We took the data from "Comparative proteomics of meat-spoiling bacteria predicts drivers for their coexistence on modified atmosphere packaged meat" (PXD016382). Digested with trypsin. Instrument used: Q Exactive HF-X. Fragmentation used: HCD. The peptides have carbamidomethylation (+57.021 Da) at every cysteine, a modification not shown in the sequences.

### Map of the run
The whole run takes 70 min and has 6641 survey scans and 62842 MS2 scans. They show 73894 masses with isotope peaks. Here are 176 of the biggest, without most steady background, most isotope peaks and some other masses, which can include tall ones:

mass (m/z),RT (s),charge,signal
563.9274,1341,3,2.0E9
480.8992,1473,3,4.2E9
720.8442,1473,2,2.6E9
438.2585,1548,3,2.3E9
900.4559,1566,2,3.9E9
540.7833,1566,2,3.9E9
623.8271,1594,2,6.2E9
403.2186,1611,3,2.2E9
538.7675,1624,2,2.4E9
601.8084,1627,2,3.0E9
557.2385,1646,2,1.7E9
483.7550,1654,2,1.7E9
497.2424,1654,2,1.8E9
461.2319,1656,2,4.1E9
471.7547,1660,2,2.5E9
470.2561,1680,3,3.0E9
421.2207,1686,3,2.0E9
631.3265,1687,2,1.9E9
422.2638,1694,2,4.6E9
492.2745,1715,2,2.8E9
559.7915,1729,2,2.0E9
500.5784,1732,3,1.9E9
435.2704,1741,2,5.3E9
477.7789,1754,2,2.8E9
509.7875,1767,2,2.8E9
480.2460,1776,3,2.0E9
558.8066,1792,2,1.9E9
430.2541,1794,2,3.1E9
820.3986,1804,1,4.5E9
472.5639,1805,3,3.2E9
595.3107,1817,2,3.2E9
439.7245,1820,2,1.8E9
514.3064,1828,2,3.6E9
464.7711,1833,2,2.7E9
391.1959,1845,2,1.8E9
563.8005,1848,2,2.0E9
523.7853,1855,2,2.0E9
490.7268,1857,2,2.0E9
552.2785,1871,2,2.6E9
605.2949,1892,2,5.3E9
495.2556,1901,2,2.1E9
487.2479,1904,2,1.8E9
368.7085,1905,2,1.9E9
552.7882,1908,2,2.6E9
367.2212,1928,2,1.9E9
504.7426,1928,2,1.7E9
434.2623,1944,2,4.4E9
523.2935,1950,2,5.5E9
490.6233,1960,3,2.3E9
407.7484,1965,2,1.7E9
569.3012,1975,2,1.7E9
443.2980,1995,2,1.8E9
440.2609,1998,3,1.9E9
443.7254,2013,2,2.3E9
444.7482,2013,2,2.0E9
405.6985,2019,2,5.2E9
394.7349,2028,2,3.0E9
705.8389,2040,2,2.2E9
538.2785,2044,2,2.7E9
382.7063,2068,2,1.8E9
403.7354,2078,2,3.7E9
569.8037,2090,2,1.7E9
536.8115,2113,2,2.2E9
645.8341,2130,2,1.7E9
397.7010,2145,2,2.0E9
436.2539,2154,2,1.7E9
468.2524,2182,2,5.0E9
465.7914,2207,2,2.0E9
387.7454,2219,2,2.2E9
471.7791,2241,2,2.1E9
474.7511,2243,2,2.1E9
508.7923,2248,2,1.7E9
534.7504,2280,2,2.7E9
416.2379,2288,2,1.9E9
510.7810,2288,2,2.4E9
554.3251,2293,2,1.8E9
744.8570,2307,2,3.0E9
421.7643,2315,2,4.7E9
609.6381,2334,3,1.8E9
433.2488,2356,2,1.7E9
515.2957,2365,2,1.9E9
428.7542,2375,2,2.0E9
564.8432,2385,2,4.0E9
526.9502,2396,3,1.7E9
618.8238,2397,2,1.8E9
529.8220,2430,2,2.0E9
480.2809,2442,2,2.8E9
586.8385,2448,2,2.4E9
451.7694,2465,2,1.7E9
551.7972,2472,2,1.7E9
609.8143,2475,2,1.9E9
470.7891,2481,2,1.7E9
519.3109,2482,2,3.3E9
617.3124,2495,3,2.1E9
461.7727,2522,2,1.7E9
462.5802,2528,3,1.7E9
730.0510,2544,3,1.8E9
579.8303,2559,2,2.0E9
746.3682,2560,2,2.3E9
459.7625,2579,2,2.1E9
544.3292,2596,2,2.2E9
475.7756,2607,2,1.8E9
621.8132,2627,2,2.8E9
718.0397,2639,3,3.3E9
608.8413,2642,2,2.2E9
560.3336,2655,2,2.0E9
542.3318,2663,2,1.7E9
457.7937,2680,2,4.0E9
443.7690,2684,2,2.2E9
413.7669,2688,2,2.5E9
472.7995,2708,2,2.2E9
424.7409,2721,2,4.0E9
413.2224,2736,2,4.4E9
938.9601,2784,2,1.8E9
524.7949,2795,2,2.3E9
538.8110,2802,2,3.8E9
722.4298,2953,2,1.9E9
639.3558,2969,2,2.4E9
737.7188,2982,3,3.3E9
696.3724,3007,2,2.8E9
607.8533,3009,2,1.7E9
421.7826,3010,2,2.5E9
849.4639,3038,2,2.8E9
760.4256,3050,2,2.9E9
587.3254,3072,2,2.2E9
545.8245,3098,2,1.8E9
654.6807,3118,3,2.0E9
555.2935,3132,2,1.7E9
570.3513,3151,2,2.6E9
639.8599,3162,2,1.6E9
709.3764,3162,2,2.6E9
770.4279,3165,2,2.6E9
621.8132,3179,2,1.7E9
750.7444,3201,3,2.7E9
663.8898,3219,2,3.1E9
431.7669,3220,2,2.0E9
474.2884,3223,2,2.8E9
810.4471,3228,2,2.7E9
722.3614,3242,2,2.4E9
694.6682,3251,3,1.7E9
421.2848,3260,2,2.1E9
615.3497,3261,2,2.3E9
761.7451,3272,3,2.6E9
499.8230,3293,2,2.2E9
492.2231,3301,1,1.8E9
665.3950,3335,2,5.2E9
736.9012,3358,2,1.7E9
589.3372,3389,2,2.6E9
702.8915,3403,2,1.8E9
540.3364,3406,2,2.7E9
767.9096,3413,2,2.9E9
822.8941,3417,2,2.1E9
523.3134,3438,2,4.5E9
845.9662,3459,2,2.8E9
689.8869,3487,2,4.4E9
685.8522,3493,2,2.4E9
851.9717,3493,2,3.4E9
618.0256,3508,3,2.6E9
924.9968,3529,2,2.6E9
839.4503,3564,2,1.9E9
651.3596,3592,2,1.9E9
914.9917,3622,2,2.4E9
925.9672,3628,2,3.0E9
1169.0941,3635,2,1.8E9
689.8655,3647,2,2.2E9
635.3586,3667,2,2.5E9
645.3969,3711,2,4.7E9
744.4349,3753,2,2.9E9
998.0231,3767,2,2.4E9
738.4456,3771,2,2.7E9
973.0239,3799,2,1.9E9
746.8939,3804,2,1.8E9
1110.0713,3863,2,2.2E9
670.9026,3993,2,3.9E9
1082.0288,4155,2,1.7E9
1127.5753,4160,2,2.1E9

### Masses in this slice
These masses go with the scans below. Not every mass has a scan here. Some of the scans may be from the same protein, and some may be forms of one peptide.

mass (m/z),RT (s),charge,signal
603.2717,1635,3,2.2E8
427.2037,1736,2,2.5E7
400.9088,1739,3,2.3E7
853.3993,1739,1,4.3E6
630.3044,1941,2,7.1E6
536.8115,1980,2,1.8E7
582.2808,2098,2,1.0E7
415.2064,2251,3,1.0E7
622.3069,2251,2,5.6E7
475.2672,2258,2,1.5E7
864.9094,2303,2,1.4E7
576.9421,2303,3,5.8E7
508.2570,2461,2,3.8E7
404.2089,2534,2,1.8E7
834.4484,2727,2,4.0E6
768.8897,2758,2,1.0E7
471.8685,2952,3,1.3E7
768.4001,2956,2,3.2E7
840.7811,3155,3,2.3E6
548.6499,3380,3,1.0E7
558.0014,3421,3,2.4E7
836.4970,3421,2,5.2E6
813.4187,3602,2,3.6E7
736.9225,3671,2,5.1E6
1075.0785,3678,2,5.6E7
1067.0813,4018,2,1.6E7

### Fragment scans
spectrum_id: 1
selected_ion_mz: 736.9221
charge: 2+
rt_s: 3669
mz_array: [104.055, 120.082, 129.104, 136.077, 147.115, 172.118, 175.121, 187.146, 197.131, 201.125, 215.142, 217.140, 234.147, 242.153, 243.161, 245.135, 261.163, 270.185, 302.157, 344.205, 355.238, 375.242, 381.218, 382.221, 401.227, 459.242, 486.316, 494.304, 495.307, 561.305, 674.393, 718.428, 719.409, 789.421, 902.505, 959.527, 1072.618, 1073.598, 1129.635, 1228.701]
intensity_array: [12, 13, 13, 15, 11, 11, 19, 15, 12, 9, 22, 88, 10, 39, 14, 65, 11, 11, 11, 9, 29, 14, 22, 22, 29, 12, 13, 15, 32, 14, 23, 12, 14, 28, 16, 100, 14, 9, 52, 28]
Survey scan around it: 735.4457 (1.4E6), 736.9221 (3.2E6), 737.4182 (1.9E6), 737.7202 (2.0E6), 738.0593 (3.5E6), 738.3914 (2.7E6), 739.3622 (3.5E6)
Proposed peptide: MIVGIGLDIADISR
ID confidence: confident
Assigned peaks:
- 175.121: y1
- 375.242: y3
- 561.305: y5
- 674.393: y6
- 789.421: y7
- 902.505: y8
- 959.527: y9
- 1072.618: y10
- 1129.635: y11
- 1228.701: y12
- 245.135: b2
- 344.205: b3
- 401.227: b4
- 217.140: a2
- 201.125: internal-IS
- 270.185: internal-IVG
- 104.055: imm M

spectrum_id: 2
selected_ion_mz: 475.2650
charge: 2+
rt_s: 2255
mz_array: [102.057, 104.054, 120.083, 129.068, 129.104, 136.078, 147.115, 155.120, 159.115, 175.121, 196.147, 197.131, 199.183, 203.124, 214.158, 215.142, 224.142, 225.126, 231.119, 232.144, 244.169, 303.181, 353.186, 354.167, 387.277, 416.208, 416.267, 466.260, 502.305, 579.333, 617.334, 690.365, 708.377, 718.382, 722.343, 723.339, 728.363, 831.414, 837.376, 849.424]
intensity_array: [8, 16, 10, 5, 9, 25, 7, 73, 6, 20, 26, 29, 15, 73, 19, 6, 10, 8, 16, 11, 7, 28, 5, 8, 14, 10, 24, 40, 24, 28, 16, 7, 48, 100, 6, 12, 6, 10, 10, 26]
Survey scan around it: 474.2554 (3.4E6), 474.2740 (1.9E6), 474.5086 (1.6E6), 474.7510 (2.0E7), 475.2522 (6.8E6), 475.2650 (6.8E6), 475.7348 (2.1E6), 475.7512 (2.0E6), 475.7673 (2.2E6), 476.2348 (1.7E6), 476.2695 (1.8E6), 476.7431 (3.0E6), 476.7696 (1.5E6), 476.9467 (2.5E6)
Proposed peptide: QIEYLAGR
ID confidence: confident
Assigned peaks:
- 175.121: y1
- 232.144: y2
- 303.181: y3
- 416.267: y4
- 579.333: y5
- 708.377: y6
- 718.382: b6
- 690.365: y6-H2O
- 224.142: b2-H2O
- 225.126: b2-NH3
- 353.186: b3-H2O
- 354.167: b3-NH3
- 214.158: a2
- 466.260: precursor-H2O(2+)
- 129.068: internal-AG
- 102.057: imm E
- 136.078: imm Y
Probable second peptide in the scan: VMTDDVIR, 2+, precursor 474.75. Ions: b2 231.119, y3 387.277, y4 502.305, y5 617.334, y7 849.424

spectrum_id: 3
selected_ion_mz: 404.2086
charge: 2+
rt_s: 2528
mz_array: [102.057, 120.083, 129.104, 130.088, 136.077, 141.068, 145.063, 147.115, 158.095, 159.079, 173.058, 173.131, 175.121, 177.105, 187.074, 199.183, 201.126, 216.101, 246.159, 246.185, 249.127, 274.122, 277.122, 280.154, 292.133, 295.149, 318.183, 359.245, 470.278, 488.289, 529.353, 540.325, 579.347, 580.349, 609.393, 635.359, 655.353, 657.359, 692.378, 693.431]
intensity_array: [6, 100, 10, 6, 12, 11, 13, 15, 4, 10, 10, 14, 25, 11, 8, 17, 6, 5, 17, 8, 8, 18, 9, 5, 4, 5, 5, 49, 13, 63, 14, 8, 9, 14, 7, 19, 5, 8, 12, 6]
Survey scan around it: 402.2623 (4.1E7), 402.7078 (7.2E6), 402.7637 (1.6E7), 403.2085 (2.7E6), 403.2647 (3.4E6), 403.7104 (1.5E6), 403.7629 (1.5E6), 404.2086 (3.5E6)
Proposed peptide: N(+0.98)GFELAR
ID confidence: confident
Assigned peaks:
- 175.121: y1
- 246.159: y2
- 359.245: y3
- 488.289: y4
- 635.359: y5
- 318.183: y5(2+)
- 692.378: y6
- 173.058: b2
- 158.095: y1-NH3
- 470.278: y4-H2O
- 145.063: a2
- 292.133: a3
- 249.127: internal-FE-CO
- 277.122: internal-FE
- 102.057: imm E
- 120.083: imm F

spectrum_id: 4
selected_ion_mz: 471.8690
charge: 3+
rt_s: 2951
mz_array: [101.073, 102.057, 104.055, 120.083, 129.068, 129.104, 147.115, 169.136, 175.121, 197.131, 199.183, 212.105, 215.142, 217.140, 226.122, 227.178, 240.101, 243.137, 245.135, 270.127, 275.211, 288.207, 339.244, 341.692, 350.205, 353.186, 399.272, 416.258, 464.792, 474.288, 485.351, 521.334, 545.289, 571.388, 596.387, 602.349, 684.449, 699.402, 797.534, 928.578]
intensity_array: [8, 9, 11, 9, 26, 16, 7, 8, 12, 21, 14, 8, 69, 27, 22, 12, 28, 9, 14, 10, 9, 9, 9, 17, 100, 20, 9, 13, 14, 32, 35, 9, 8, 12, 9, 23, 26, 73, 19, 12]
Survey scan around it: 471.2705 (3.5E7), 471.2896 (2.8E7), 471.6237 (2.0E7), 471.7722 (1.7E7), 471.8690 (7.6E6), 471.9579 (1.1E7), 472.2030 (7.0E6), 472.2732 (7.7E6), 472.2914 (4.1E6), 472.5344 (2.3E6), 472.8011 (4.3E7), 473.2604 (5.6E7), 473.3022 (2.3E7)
Proposed peptide: EWDCFMGFHGK
ID confidence: possible
Assigned peaks:
- 147.115: y1
- 545.289: y5
- 129.104: y1-H2O
- 102.057: a1
- 104.055: imm M
- 120.083: imm F

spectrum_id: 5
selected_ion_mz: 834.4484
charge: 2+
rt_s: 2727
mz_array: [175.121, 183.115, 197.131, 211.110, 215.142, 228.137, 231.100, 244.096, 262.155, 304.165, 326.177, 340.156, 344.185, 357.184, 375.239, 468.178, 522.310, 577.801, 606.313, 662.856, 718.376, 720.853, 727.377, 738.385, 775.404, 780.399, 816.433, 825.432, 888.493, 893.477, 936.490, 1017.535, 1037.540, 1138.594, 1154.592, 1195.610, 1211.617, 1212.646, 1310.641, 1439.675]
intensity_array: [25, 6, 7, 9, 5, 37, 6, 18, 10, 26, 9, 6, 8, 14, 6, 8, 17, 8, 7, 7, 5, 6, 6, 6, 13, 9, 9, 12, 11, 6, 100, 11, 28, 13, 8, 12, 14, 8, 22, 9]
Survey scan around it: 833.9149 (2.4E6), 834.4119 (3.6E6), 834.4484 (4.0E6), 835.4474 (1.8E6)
Proposed peptide: LTEIGHEIGLVSDER
ID confidence: confident
Assigned peaks:
- 175.121: y1
- 304.165: y2
- 718.376: y6
- 775.404: y7
- 888.493: y8
- 1017.535: y9
- 1154.592: y10
- 577.801: y10(2+)
- 1211.617: y11
- 606.313: y11(2+)
- 662.856: y12(2+)
- 727.377: y13(2+)
- 215.142: b2
- 344.185: b3
- 780.399: b7
- 893.477: b8
- 197.131: b2-H2O
- 326.177: b3-H2O
- 738.385: b14-H2O(2+)
- 825.432: precursor-H2O(2+)

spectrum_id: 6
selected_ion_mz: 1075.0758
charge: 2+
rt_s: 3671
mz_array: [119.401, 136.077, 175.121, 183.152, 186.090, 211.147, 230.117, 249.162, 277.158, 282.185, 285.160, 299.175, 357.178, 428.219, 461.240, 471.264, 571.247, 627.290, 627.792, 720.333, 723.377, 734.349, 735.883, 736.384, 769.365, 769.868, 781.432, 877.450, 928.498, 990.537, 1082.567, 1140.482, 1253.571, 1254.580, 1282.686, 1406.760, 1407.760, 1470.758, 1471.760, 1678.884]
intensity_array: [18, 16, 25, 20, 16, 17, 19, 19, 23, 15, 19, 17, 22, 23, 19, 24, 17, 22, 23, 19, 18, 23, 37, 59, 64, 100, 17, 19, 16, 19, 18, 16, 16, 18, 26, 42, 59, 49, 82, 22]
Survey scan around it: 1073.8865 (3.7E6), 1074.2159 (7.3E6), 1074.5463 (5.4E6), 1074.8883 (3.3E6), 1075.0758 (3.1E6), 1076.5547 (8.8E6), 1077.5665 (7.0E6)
Proposed peptide: ISGVNPADISILM(+15.99)VYVEQGK
ID confidence: probable
Assigned peaks:
- 461.240: y4
- 723.377: y6
- 1082.567: y9
- 1282.686: y11
- 1678.884: y15
- 471.264: b5
- 136.077: imm Y
Probable second peptide in the scan: VEGMEAHGNSQIVNAIVPLANM(+15.99)FGYATTLR, 3+, precursor 1073.88. Ions: y1 175.121, y7 781.432, y8 928.498, b11 1140.482, b12 1253.571, y13 1470.758

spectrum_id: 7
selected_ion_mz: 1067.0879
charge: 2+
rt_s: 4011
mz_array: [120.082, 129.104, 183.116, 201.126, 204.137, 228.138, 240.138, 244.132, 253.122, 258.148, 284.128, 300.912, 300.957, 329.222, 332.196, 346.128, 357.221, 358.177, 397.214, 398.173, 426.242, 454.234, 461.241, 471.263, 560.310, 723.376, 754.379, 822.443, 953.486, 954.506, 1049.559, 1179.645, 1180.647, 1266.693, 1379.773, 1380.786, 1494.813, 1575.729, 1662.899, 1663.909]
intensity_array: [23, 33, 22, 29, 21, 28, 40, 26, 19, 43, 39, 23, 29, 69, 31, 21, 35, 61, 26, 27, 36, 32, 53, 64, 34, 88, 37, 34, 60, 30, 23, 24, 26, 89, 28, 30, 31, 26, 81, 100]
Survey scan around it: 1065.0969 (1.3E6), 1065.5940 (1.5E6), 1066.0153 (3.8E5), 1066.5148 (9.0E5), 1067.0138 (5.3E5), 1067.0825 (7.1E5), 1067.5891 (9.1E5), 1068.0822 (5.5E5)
Compared with scan 6, the neutral mass is about 15.98 Da lighter. Recurring here: that scan's b5, y4 and y6. Moved by the same mass: scan 6's y11 to 1266.693, y15 to 1662.899.
Proposed peptide: ISGVNPADISILMVYVEQGK
ID confidence: probable
Assigned peaks:
- 204.137: y2
- 332.196: y3
- 461.241: y4
- 560.310: y5
- 723.376: y6
- 822.443: y7
- 953.486: y8
- 1179.645: y10
- 1266.693: y11
- 1379.773: y12
- 1494.813: y13
- 1662.899: y15
- 201.126: b2
- 258.148: b3
- 357.221: b4
- 471.263: b5
- 754.379: b8
- 954.506: b10
- 129.104: y1-H2O
- 183.116: b2-H2O
- 240.138: b3-H2O
- 454.234: b5-NH3
- 329.222: a4
- 244.132: internal-SGV
- 284.128: internal-PAD
- 358.177: internal-SGVN
- 397.214: internal-PADI
- 398.173: internal-NPAD
- 1180.647: y10 isotope
- 1380.786: y12 isotope
- 1663.909: y15 isotope

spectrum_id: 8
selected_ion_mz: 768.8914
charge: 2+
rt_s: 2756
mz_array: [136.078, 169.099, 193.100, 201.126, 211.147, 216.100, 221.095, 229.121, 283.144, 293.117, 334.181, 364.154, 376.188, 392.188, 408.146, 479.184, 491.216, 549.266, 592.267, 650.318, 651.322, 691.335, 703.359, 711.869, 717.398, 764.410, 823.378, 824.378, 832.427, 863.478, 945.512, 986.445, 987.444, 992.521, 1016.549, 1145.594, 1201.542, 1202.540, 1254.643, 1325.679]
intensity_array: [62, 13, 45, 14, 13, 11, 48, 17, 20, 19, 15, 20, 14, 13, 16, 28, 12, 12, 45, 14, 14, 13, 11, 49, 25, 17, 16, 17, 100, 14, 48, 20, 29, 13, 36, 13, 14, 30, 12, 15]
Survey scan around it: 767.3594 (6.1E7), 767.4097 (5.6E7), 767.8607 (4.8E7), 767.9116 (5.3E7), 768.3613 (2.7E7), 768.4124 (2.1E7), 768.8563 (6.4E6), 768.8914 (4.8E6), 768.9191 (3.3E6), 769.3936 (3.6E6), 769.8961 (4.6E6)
Proposed peptide: IDYEAIN(+0.98)GLATEAR
ID confidence: probable
Assigned peaks:
- 717.398: y7
- 832.427: y8
- 945.512: y9
- 1016.549: y10
- 1145.594: y11
- 229.121: b2
- 392.188: b3
- 592.267: b5
- 201.126: a2
- 364.154: internal-YEA
- 408.146: internal-DYE
- 479.184: internal-DYEA
- 136.078: imm Y

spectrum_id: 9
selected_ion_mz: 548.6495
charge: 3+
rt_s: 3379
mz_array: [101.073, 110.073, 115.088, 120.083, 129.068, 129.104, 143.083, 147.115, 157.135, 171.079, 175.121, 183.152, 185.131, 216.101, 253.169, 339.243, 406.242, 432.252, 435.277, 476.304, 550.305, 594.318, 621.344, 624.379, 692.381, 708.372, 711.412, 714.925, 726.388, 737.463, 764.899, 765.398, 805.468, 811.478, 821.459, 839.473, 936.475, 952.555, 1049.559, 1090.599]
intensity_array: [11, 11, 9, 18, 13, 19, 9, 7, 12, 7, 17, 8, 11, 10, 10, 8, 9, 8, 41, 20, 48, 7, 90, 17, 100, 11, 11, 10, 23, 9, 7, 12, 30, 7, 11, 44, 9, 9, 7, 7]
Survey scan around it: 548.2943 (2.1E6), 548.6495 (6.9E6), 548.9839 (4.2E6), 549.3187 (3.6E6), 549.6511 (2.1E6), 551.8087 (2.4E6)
Proposed peptide: GASPLKDGILAADFLR
ID confidence: confident
Assigned peaks:
- 175.121: y1
- 435.277: y3
- 550.305: y4
- 621.344: y5
- 692.381: y6
- 805.468: y7
- 1090.599: y10
- 714.925: y13(2+)
- 129.068: b2
- 216.101: b3
- 726.388: b8
- 839.473: b9
- 952.555: b10
- 708.372: b8-H2O
- 821.459: b9-H2O
- 101.073: a2
- 811.478: a9
- 115.088: internal-AA-CO
- 143.083: internal-AA
- 157.135: internal-LA-CO
- 185.131: internal-LA
- 339.243: internal-PLK
- 624.379: internal-PLKDGI
- 120.083: imm F

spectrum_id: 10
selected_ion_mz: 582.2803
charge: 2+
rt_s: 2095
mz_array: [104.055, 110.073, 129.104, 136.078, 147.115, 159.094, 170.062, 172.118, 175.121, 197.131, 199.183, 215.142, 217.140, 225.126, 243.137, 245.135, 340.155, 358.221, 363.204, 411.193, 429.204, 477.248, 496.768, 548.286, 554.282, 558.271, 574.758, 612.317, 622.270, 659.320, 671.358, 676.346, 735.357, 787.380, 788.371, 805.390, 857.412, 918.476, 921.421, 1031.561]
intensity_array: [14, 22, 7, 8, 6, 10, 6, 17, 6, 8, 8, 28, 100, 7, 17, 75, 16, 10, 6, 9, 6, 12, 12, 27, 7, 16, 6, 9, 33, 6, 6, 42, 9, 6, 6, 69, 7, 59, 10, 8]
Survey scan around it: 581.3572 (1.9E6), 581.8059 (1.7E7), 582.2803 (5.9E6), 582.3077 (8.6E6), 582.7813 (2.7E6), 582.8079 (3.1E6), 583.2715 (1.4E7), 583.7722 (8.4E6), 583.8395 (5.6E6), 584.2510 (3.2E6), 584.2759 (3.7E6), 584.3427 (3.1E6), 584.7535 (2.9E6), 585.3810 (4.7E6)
Proposed peptide: EIDALGGEM(+15.99)GR
ID confidence: probable
Assigned peaks:
- 175.121: y1
- 622.270: y6
- 735.357: y7
- 921.421: y9
- 243.137: b2
- 429.204: b4
- 558.271: y6-CH4SO
- 671.358: y7-CH4SO
- 225.126: b2-H2O
- 340.155: b3-H2O
- 411.193: b4-H2O
- 215.142: a2
- 104.055: imm M

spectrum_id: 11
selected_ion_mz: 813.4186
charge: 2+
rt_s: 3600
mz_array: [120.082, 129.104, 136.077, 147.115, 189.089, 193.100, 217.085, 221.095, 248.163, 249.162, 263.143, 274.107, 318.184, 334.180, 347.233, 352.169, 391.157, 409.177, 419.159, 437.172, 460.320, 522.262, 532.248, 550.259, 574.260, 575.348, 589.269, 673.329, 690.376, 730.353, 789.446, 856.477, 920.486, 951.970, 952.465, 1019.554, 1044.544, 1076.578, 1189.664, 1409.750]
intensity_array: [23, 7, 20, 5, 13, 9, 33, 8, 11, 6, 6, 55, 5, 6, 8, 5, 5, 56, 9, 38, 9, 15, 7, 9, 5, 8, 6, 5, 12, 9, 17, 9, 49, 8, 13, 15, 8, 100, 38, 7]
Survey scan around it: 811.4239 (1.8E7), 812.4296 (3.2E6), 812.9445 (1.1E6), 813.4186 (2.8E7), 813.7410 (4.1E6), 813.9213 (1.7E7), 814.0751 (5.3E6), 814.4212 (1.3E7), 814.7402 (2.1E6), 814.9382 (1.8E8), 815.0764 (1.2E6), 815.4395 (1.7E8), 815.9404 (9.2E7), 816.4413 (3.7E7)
Proposed peptide: SEGYIGVMVDDLVTK
ID confidence: confident
Assigned peaks:
- 147.115: y1
- 248.163: y2
- 347.233: y3
- 460.320: y4
- 575.348: y5
- 690.376: y6
- 789.446: y7
- 920.486: y8
- 1019.554: y9
- 1076.578: y10
- 1189.664: y11
- 1409.750: y13
- 217.085: b2
- 274.107: b3
- 437.172: b4
- 550.259: b5
- 129.104: y1-H2O
- 419.159: b4-H2O
- 532.248: b5-H2O
- 589.269: b6-H2O
- 189.089: a2
- 409.177: a4
- 522.262: a5
- 193.100: internal-GY-CO
- 221.095: internal-GY
- 334.180: internal-GYI
- 136.077: imm Y

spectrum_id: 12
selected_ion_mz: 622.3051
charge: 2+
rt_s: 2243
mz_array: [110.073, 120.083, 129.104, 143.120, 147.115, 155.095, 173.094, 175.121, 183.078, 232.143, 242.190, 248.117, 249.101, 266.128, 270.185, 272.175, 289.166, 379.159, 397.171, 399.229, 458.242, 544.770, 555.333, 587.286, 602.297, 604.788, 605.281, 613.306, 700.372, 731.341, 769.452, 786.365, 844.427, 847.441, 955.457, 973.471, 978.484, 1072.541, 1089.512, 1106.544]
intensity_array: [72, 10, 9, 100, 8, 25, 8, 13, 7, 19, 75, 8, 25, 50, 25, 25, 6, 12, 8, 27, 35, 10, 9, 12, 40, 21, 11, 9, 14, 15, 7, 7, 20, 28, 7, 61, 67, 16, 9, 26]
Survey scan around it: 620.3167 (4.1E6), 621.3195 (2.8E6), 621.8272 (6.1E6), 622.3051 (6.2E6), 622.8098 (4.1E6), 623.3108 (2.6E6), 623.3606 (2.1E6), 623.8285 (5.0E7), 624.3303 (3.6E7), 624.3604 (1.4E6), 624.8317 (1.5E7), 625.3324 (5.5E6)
Proposed peptide: HQMFLEPEGR
ID confidence: confident
Assigned peaks:
- 175.121: y1
- 232.143: y2
- 458.242: y4
- 587.286: y5
- 700.372: y6
- 847.441: y7
- 978.484: y8
- 1106.544: y9
- 266.128: b2
- 397.171: b3
- 786.365: b6
- 1089.512: y9-NH3
- 544.770: y9-H2O(2+)
- 248.117: b2-H2O
- 249.101: b2-NH3
- 379.159: b3-H2O
- 613.306: precursor-H2O(2+)
- 110.073: imm H
- 120.083: imm F

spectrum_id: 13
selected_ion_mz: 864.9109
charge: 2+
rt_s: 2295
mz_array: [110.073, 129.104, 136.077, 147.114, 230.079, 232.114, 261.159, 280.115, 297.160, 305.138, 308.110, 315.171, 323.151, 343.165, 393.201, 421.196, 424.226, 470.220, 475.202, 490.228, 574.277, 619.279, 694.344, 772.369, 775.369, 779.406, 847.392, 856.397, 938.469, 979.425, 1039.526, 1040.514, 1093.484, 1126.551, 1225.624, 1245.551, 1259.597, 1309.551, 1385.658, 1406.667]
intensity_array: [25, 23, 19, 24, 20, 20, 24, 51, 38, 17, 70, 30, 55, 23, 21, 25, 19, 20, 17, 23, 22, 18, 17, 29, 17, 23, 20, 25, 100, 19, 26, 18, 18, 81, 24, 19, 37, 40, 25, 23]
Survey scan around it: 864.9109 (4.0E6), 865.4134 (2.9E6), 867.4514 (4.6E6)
Proposed peptide: ANHFSYETPDSAYVK
ID confidence: probable
Assigned peaks:
- 147.114: y1
- 779.406: y7
- 1259.597: y11
- 1406.667: y12
- 772.369: y13(2+)
- 323.151: b3
- 470.220: b4
- 129.104: y1-H2O
- 305.138: b3-H2O
- 856.397: precursor-NH3(2+)
- 110.073: imm H
- 136.077: imm Y
Probable second peptide in the scan: GDGICVSTPTGSTAYNK, 2+, precursor 864.40. Ions: b3 230.079, y2 261.159, b4 343.165, y3 424.226, y9 938.469, y10 1039.526, y11 1126.551, y12 1225.624, y13 1385.658

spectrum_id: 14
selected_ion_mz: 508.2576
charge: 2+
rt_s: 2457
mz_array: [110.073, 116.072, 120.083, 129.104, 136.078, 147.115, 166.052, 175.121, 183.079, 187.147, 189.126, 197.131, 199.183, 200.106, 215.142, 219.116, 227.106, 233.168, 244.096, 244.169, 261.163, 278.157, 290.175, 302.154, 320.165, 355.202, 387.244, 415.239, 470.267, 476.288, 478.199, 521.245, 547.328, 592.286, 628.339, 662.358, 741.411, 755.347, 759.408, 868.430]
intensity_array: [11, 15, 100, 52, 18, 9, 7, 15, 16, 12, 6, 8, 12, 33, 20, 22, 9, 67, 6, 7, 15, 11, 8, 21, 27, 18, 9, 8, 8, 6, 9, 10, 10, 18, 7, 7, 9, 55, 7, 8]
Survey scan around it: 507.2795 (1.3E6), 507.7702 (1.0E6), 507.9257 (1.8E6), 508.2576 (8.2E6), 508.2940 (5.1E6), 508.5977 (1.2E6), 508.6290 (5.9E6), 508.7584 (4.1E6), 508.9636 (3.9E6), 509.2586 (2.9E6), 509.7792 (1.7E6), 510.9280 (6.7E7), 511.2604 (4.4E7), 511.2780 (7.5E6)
Proposed peptide: FLYANEMK
ID confidence: confident
Assigned peaks:
- 147.115: y1
- 278.157: y2
- 521.245: y4
- 592.286: y5
- 755.347: y6
- 868.430: y7
- 261.163: b2
- 129.104: y1-H2O
- 233.168: a2
- 244.096: internal-NE
- 478.199: internal-YANE
- 120.083: imm F
- 136.078: imm Y

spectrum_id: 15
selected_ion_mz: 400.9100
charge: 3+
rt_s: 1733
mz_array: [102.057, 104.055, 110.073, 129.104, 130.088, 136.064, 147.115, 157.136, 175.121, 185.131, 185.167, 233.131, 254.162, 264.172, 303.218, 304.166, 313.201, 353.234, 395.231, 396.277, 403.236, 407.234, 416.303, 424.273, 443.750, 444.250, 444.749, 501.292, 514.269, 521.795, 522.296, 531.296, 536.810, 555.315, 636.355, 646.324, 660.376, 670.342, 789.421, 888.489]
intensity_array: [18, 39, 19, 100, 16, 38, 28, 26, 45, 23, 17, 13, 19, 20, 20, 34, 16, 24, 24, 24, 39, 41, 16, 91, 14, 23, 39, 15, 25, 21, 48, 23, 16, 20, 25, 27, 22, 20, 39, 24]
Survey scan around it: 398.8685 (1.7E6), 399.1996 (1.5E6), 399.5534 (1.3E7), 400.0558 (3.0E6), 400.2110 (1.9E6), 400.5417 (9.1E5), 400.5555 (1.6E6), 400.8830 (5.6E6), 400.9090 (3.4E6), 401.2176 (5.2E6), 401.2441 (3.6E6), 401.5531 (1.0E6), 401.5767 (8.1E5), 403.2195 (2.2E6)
Proposed peptide: KALVEDEIKR
ID confidence: confident
Assigned peaks:
- 175.121: y1
- 303.218: y2
- 416.303: y3
- 660.376: y5
- 789.421: y6
- 888.489: y7
- 444.749: y7(2+)
- 501.292: y8(2+)
- 536.810: y9(2+)
- 264.172: y4-H2O(2+)
- 395.231: precursor-NH3(3+)
- 102.057: imm E
Probable second peptide in the scan: RPVAMDQVER, 3+, precursor 400.88. Ions: y2 304.166, b3 353.234, y3 403.236, b4 424.273, y4 531.296, b5 555.315, y5 646.324, b6 670.342

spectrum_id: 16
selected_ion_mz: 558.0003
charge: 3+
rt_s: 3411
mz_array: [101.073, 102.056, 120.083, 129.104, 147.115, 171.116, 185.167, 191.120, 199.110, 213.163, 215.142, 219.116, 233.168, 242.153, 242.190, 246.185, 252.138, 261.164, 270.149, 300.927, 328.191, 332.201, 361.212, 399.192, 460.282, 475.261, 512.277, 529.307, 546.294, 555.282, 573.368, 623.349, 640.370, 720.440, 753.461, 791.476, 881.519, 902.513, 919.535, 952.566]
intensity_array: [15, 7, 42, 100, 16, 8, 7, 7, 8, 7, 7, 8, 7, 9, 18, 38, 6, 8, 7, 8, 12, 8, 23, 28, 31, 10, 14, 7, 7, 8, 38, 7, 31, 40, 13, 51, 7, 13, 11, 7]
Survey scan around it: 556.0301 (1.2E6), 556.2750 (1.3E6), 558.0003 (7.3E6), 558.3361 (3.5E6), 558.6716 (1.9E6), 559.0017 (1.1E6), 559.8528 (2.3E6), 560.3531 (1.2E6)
Proposed peptide: LKPTAELQAFLVDVK
ID confidence: confident
Assigned peaks:
- 147.115: y1
- 246.185: y2
- 361.212: y3
- 460.282: y4
- 573.368: y5
- 720.440: y6
- 791.476: y7
- 919.535: y8
- 242.190: b2
- 640.370: b6
- 753.461: b7
- 881.519: b8
- 952.566: b9
- 129.104: y1-H2O
- 902.513: y8-NH3
- 623.349: b6-NH3
- 171.116: internal-PT-CO
- 185.167: internal-LV-CO
- 191.120: internal-AF-CO
- 199.110: internal-PT
- 213.163: internal-LV
- 219.116: internal-AF
- 233.168: internal-FL-CO
- 242.153: internal-LQ
- 252.138: internal-PTA-H2O
- 261.164: internal-FL
- 270.149: internal-PTA
- 328.191: internal-LVD
- 332.201: internal-AFL
- 399.192: internal-PTAE
- 475.261: internal-FLVD
- 512.277: internal-PTAEL
- 101.073: imm Q
- 102.056: imm E
- 120.083: imm F

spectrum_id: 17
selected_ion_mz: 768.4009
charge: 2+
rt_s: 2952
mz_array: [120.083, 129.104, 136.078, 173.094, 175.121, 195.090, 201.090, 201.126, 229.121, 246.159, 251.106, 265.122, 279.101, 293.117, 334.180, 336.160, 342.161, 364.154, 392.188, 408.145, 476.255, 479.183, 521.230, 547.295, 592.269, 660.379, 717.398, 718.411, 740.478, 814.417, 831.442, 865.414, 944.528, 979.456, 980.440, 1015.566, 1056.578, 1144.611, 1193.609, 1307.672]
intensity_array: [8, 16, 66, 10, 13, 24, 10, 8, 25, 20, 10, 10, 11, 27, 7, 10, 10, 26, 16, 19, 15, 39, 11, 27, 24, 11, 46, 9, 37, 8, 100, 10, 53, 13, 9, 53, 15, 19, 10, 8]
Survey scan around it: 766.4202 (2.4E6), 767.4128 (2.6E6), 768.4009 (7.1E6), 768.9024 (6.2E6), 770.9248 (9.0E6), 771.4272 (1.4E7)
Against scan 8, the neutral mass is about 0.98 Da lighter. Recurring here: scan 8's b2, b3, b5 and y7. Shifted by that mass: scan 8's y8 to 831.442, y9 to 944.528, y10 to 1015.566, y11 to 1144.611.
Proposed peptide: IDYEAINGLATEAR
ID confidence: confident
Assigned peaks:
- 175.121: y1
- 246.159: y2
- 476.255: y4
- 547.295: y5
- 660.379: y6
- 717.398: y7
- 831.442: y8
- 944.528: y9
- 1015.566: y10
- 1144.611: y11
- 1307.672: y12
- 229.121: b2
- 392.188: b3
- 521.230: b4
- 592.269: b5
- 814.417: y8-NH3
- 201.126: a2
- 173.094: internal-AT
- 201.090: internal-EA
- 251.106: internal-DY-CO
- 265.122: internal-YE-CO
- 279.101: internal-DY
- 293.117: internal-YE
- 364.154: internal-YEA
- 408.145: internal-DYE
- 479.183: internal-DYEA
- 136.078: imm Y

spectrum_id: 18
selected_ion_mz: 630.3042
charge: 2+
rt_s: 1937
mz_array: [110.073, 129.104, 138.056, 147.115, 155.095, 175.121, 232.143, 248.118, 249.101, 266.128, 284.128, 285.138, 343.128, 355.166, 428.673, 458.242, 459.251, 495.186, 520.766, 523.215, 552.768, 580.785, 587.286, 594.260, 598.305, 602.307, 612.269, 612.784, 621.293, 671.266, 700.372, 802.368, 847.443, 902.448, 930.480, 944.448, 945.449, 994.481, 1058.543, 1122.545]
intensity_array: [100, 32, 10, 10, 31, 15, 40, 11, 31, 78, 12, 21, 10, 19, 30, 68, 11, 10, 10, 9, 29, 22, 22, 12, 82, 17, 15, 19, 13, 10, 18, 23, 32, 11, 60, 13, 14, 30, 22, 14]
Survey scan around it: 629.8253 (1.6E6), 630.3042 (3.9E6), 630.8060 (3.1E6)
Relative to scan 12, the neutral mass is about 16.00 Da heavier. Shared peaks include scan 12's b2, y1, y2, y4, y5, y6 and y7. Shifted by that mass: scan 12's b6 to 802.368, y8 to 994.481, y9 to 1122.545.
Proposed peptide: HQM(+15.99)FLEPEGR
ID confidence: confident
Assigned peaks:
- 175.121: y1
- 232.143: y2
- 458.242: y4
- 587.286: y5
- 700.372: y6
- 847.443: y7
- 994.481: y8
- 1122.545: y9
- 266.128: b2
- 802.368: b6
- 285.138: y5-H2O(2+)
- 930.480: y8-CH4SO
- 1058.543: y9-CH4SO
- 552.768: y9-H2O(2+)
- 248.118: b2-H2O
- 249.101: b2-NH3
- 598.305: precursor-CH4SO(2+)
- 621.293: precursor-H2O(2+)
- 284.128: internal-PEG
- 110.073: imm H

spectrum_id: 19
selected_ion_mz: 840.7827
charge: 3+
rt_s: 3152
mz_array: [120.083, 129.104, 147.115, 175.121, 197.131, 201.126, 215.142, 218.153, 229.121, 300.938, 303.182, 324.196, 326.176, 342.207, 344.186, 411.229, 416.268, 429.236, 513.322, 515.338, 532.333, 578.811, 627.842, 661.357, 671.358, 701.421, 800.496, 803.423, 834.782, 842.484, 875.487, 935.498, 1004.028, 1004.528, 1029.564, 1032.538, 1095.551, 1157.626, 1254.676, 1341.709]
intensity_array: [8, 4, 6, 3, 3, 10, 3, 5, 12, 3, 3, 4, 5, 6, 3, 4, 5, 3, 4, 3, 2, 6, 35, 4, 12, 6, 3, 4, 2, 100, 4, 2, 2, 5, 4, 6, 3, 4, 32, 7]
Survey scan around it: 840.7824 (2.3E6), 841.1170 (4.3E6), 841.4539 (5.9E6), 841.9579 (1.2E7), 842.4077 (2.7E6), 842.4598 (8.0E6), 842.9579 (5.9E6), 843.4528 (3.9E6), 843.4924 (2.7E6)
Against scan 5, the neutral mass is about 852.44 Da heavier. Recurring here: scan 5's b2 and b3. Shifted by that mass, divided by the ion's charge: that scan's y10(2+) to 1004.028 (y17(2+) here), y11(2+) to 1032.538 (y18(2+) here).
Proposed peptide: LTEIGHEIGLVSDERYETFLAK
ID confidence: probable
Assigned peaks:
- 147.115: y1
- 218.153: y2
- 578.811: y9(2+)
- 935.498: y16(2+)
- 1004.028: y17(2+)
- 1032.538: y18(2+)
- 215.142: b2
- 344.186: b3
- 1095.551: b19(2+)
- 129.104: y1-H2O
- 201.126: y2-NH3
- 197.131: b2-H2O
- 834.782: precursor-H2O(3+)
- 120.083: imm F
- 1004.528: y17(2+) isotope

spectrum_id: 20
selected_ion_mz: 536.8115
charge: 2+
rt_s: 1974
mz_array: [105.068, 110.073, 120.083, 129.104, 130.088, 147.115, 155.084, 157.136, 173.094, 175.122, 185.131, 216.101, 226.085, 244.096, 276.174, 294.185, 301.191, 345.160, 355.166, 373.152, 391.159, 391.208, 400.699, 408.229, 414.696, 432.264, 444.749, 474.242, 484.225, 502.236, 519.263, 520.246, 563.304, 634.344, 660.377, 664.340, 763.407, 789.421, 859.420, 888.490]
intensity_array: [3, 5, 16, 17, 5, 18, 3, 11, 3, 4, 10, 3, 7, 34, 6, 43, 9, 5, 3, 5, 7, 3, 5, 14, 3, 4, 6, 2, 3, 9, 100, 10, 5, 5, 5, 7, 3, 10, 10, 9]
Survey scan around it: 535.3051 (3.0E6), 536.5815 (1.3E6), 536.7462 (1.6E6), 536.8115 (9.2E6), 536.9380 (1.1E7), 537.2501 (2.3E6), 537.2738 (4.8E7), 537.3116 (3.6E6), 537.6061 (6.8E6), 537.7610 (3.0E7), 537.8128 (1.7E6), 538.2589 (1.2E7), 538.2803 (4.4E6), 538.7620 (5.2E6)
Compared with scan 15, the neutral mass is about 128.10 Da lighter. Recurring here: that scan's y1, y5, y6, y7 and y7(2+).
Proposed peptide: ALVEDEIKR
ID confidence: probable
Assigned peaks:
- 175.122: y1
- 660.377: y5
- 789.421: y6
- 888.490: y7
- 444.749: y7(2+)
- 185.131: b2
- 157.136: a2

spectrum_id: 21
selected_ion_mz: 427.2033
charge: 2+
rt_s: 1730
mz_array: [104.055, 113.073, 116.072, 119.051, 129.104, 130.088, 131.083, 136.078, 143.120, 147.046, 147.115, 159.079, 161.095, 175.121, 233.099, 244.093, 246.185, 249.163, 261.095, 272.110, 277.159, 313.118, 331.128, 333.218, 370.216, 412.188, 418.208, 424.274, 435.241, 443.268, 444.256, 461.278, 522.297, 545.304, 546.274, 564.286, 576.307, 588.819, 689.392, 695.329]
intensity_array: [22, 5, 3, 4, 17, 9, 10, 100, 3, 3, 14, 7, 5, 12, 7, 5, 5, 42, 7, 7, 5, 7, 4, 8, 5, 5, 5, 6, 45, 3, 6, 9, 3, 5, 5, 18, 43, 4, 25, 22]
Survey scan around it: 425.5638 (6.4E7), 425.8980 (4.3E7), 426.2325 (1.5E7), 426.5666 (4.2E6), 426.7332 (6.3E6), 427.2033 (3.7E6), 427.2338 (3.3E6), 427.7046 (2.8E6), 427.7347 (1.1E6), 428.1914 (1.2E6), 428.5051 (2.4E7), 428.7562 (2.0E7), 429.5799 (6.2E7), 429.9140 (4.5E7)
Proposed peptide: GTMEPYR
ID confidence: probable
Assigned peaks:
- 175.121: y1
- 435.241: y3
- 564.286: y4
- 695.329: y5
- 159.079: b2
- 546.274: y4-H2O
- 272.110: b3-H2O
- 131.083: a2
- 233.099: internal-TM
- 261.095: internal-ME
- 104.055: imm M
- 136.078: imm Y

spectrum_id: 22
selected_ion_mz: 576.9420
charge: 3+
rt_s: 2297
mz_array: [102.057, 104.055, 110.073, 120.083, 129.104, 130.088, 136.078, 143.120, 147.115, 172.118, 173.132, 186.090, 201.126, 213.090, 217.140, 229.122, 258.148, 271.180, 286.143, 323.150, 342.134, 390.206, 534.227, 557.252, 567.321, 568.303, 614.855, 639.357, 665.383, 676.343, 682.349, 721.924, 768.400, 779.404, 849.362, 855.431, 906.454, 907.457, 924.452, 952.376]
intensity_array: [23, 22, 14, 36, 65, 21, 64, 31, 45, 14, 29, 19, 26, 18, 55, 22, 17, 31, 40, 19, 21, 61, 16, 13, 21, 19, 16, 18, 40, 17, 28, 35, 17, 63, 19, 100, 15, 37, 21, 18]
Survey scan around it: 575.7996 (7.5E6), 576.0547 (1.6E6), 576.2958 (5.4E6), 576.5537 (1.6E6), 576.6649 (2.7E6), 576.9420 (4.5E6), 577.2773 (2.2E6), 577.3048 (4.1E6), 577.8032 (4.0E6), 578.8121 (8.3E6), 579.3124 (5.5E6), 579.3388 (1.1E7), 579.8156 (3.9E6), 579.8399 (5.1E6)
The same neutral mass as scan 13, at another charge and at about the same time. The peaks in common include scan 13's b3, y1 and y7.
Proposed peptide: ANHFSYETPDSAYVK
ID confidence: confident
Assigned peaks:
- 147.115: y1
- 567.321: y5
- 682.349: y6
- 779.404: y7
- 390.206: y7(2+)
- 186.090: b2
- 323.150: b3
- 557.252: b5
- 849.362: b7
- 129.104: y1-H2O
- 130.088: y1-NH3
- 534.227: internal-PDSAY
- 102.057: imm E
- 110.073: imm H
- 120.083: imm F
- 136.078: imm Y

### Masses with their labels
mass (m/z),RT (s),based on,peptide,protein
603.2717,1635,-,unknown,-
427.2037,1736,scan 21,GTMEPYR,mnmG
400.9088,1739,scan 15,KALVEDEIKR,mnmG
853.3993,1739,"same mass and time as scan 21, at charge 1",GTMEPYR,mnmG
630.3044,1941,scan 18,HQM(+15.99)FLEPEGR,mnmG
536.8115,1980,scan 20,ALVEDEIKR,mnmG
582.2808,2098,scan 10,EIDALGGEM(+15.99)GR,mnmG
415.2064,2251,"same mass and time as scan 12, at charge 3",HQMFLEPEGR,mnmG
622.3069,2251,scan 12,HQMFLEPEGR,mnmG
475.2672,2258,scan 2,QIEYLAGR,acpS
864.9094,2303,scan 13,ANHFSYETPDSAYVK,mnmG
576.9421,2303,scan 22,ANHFSYETPDSAYVK,mnmG
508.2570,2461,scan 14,FLYANEMK,mnmG
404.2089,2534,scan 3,N(+0.98)GFELAR,mnmG
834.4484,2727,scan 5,LTEIGHEIGLVSDER,mnmG
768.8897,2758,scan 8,IDYEAIN(+0.98)GLATEAR,mnmG
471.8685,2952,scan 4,EWDCFMGFHGK (uncertain),"acpS, if the peptide is right"
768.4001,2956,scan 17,IDYEAINGLATEAR,mnmG
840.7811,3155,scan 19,LTEIGHEIGLVSDERYETFLAK,mnmG
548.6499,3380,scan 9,GASPLKDGILAADFLR,mnmG
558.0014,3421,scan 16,LKPTAELQAFLVDVK,mnmG
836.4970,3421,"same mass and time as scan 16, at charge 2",LKPTAELQAFLVDVK,mnmG
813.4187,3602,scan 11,SEGYIGVMVDDLVTK,mnmG
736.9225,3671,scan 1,MIVGIGLDIADISR,acpS
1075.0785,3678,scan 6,ISGVNPADISILM(+15.99)VYVEQGK,mnmG
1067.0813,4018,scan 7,ISGVNPADISILMVYVEQGK,mnmG

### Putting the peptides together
- Scans 1 and 2: 2 peptides of Holo-[acyl-carrier-protein] synthase (acpS, A0AAW9JQR2). These scans cover residues 1-14 and 46-53 of its 116 residues. Scan 4 may belong here too.
- Scans 3, 5, 6, 7, 8, 9, 10, 11, 12, 13, 14, 15, 16, 17, 18, 19, 20, 21 and 22: 15 peptides of tRNA uridine 5-carboxymethylaminomethyl modification enzyme MnmG (mnmG, A0AAW9JS94). These scans cover residues 64-74, 104-111, 192-198, 226-240, 296-305, 409-430, 451-482, 488-518, 577-590 and 607-626 of its 632 residues.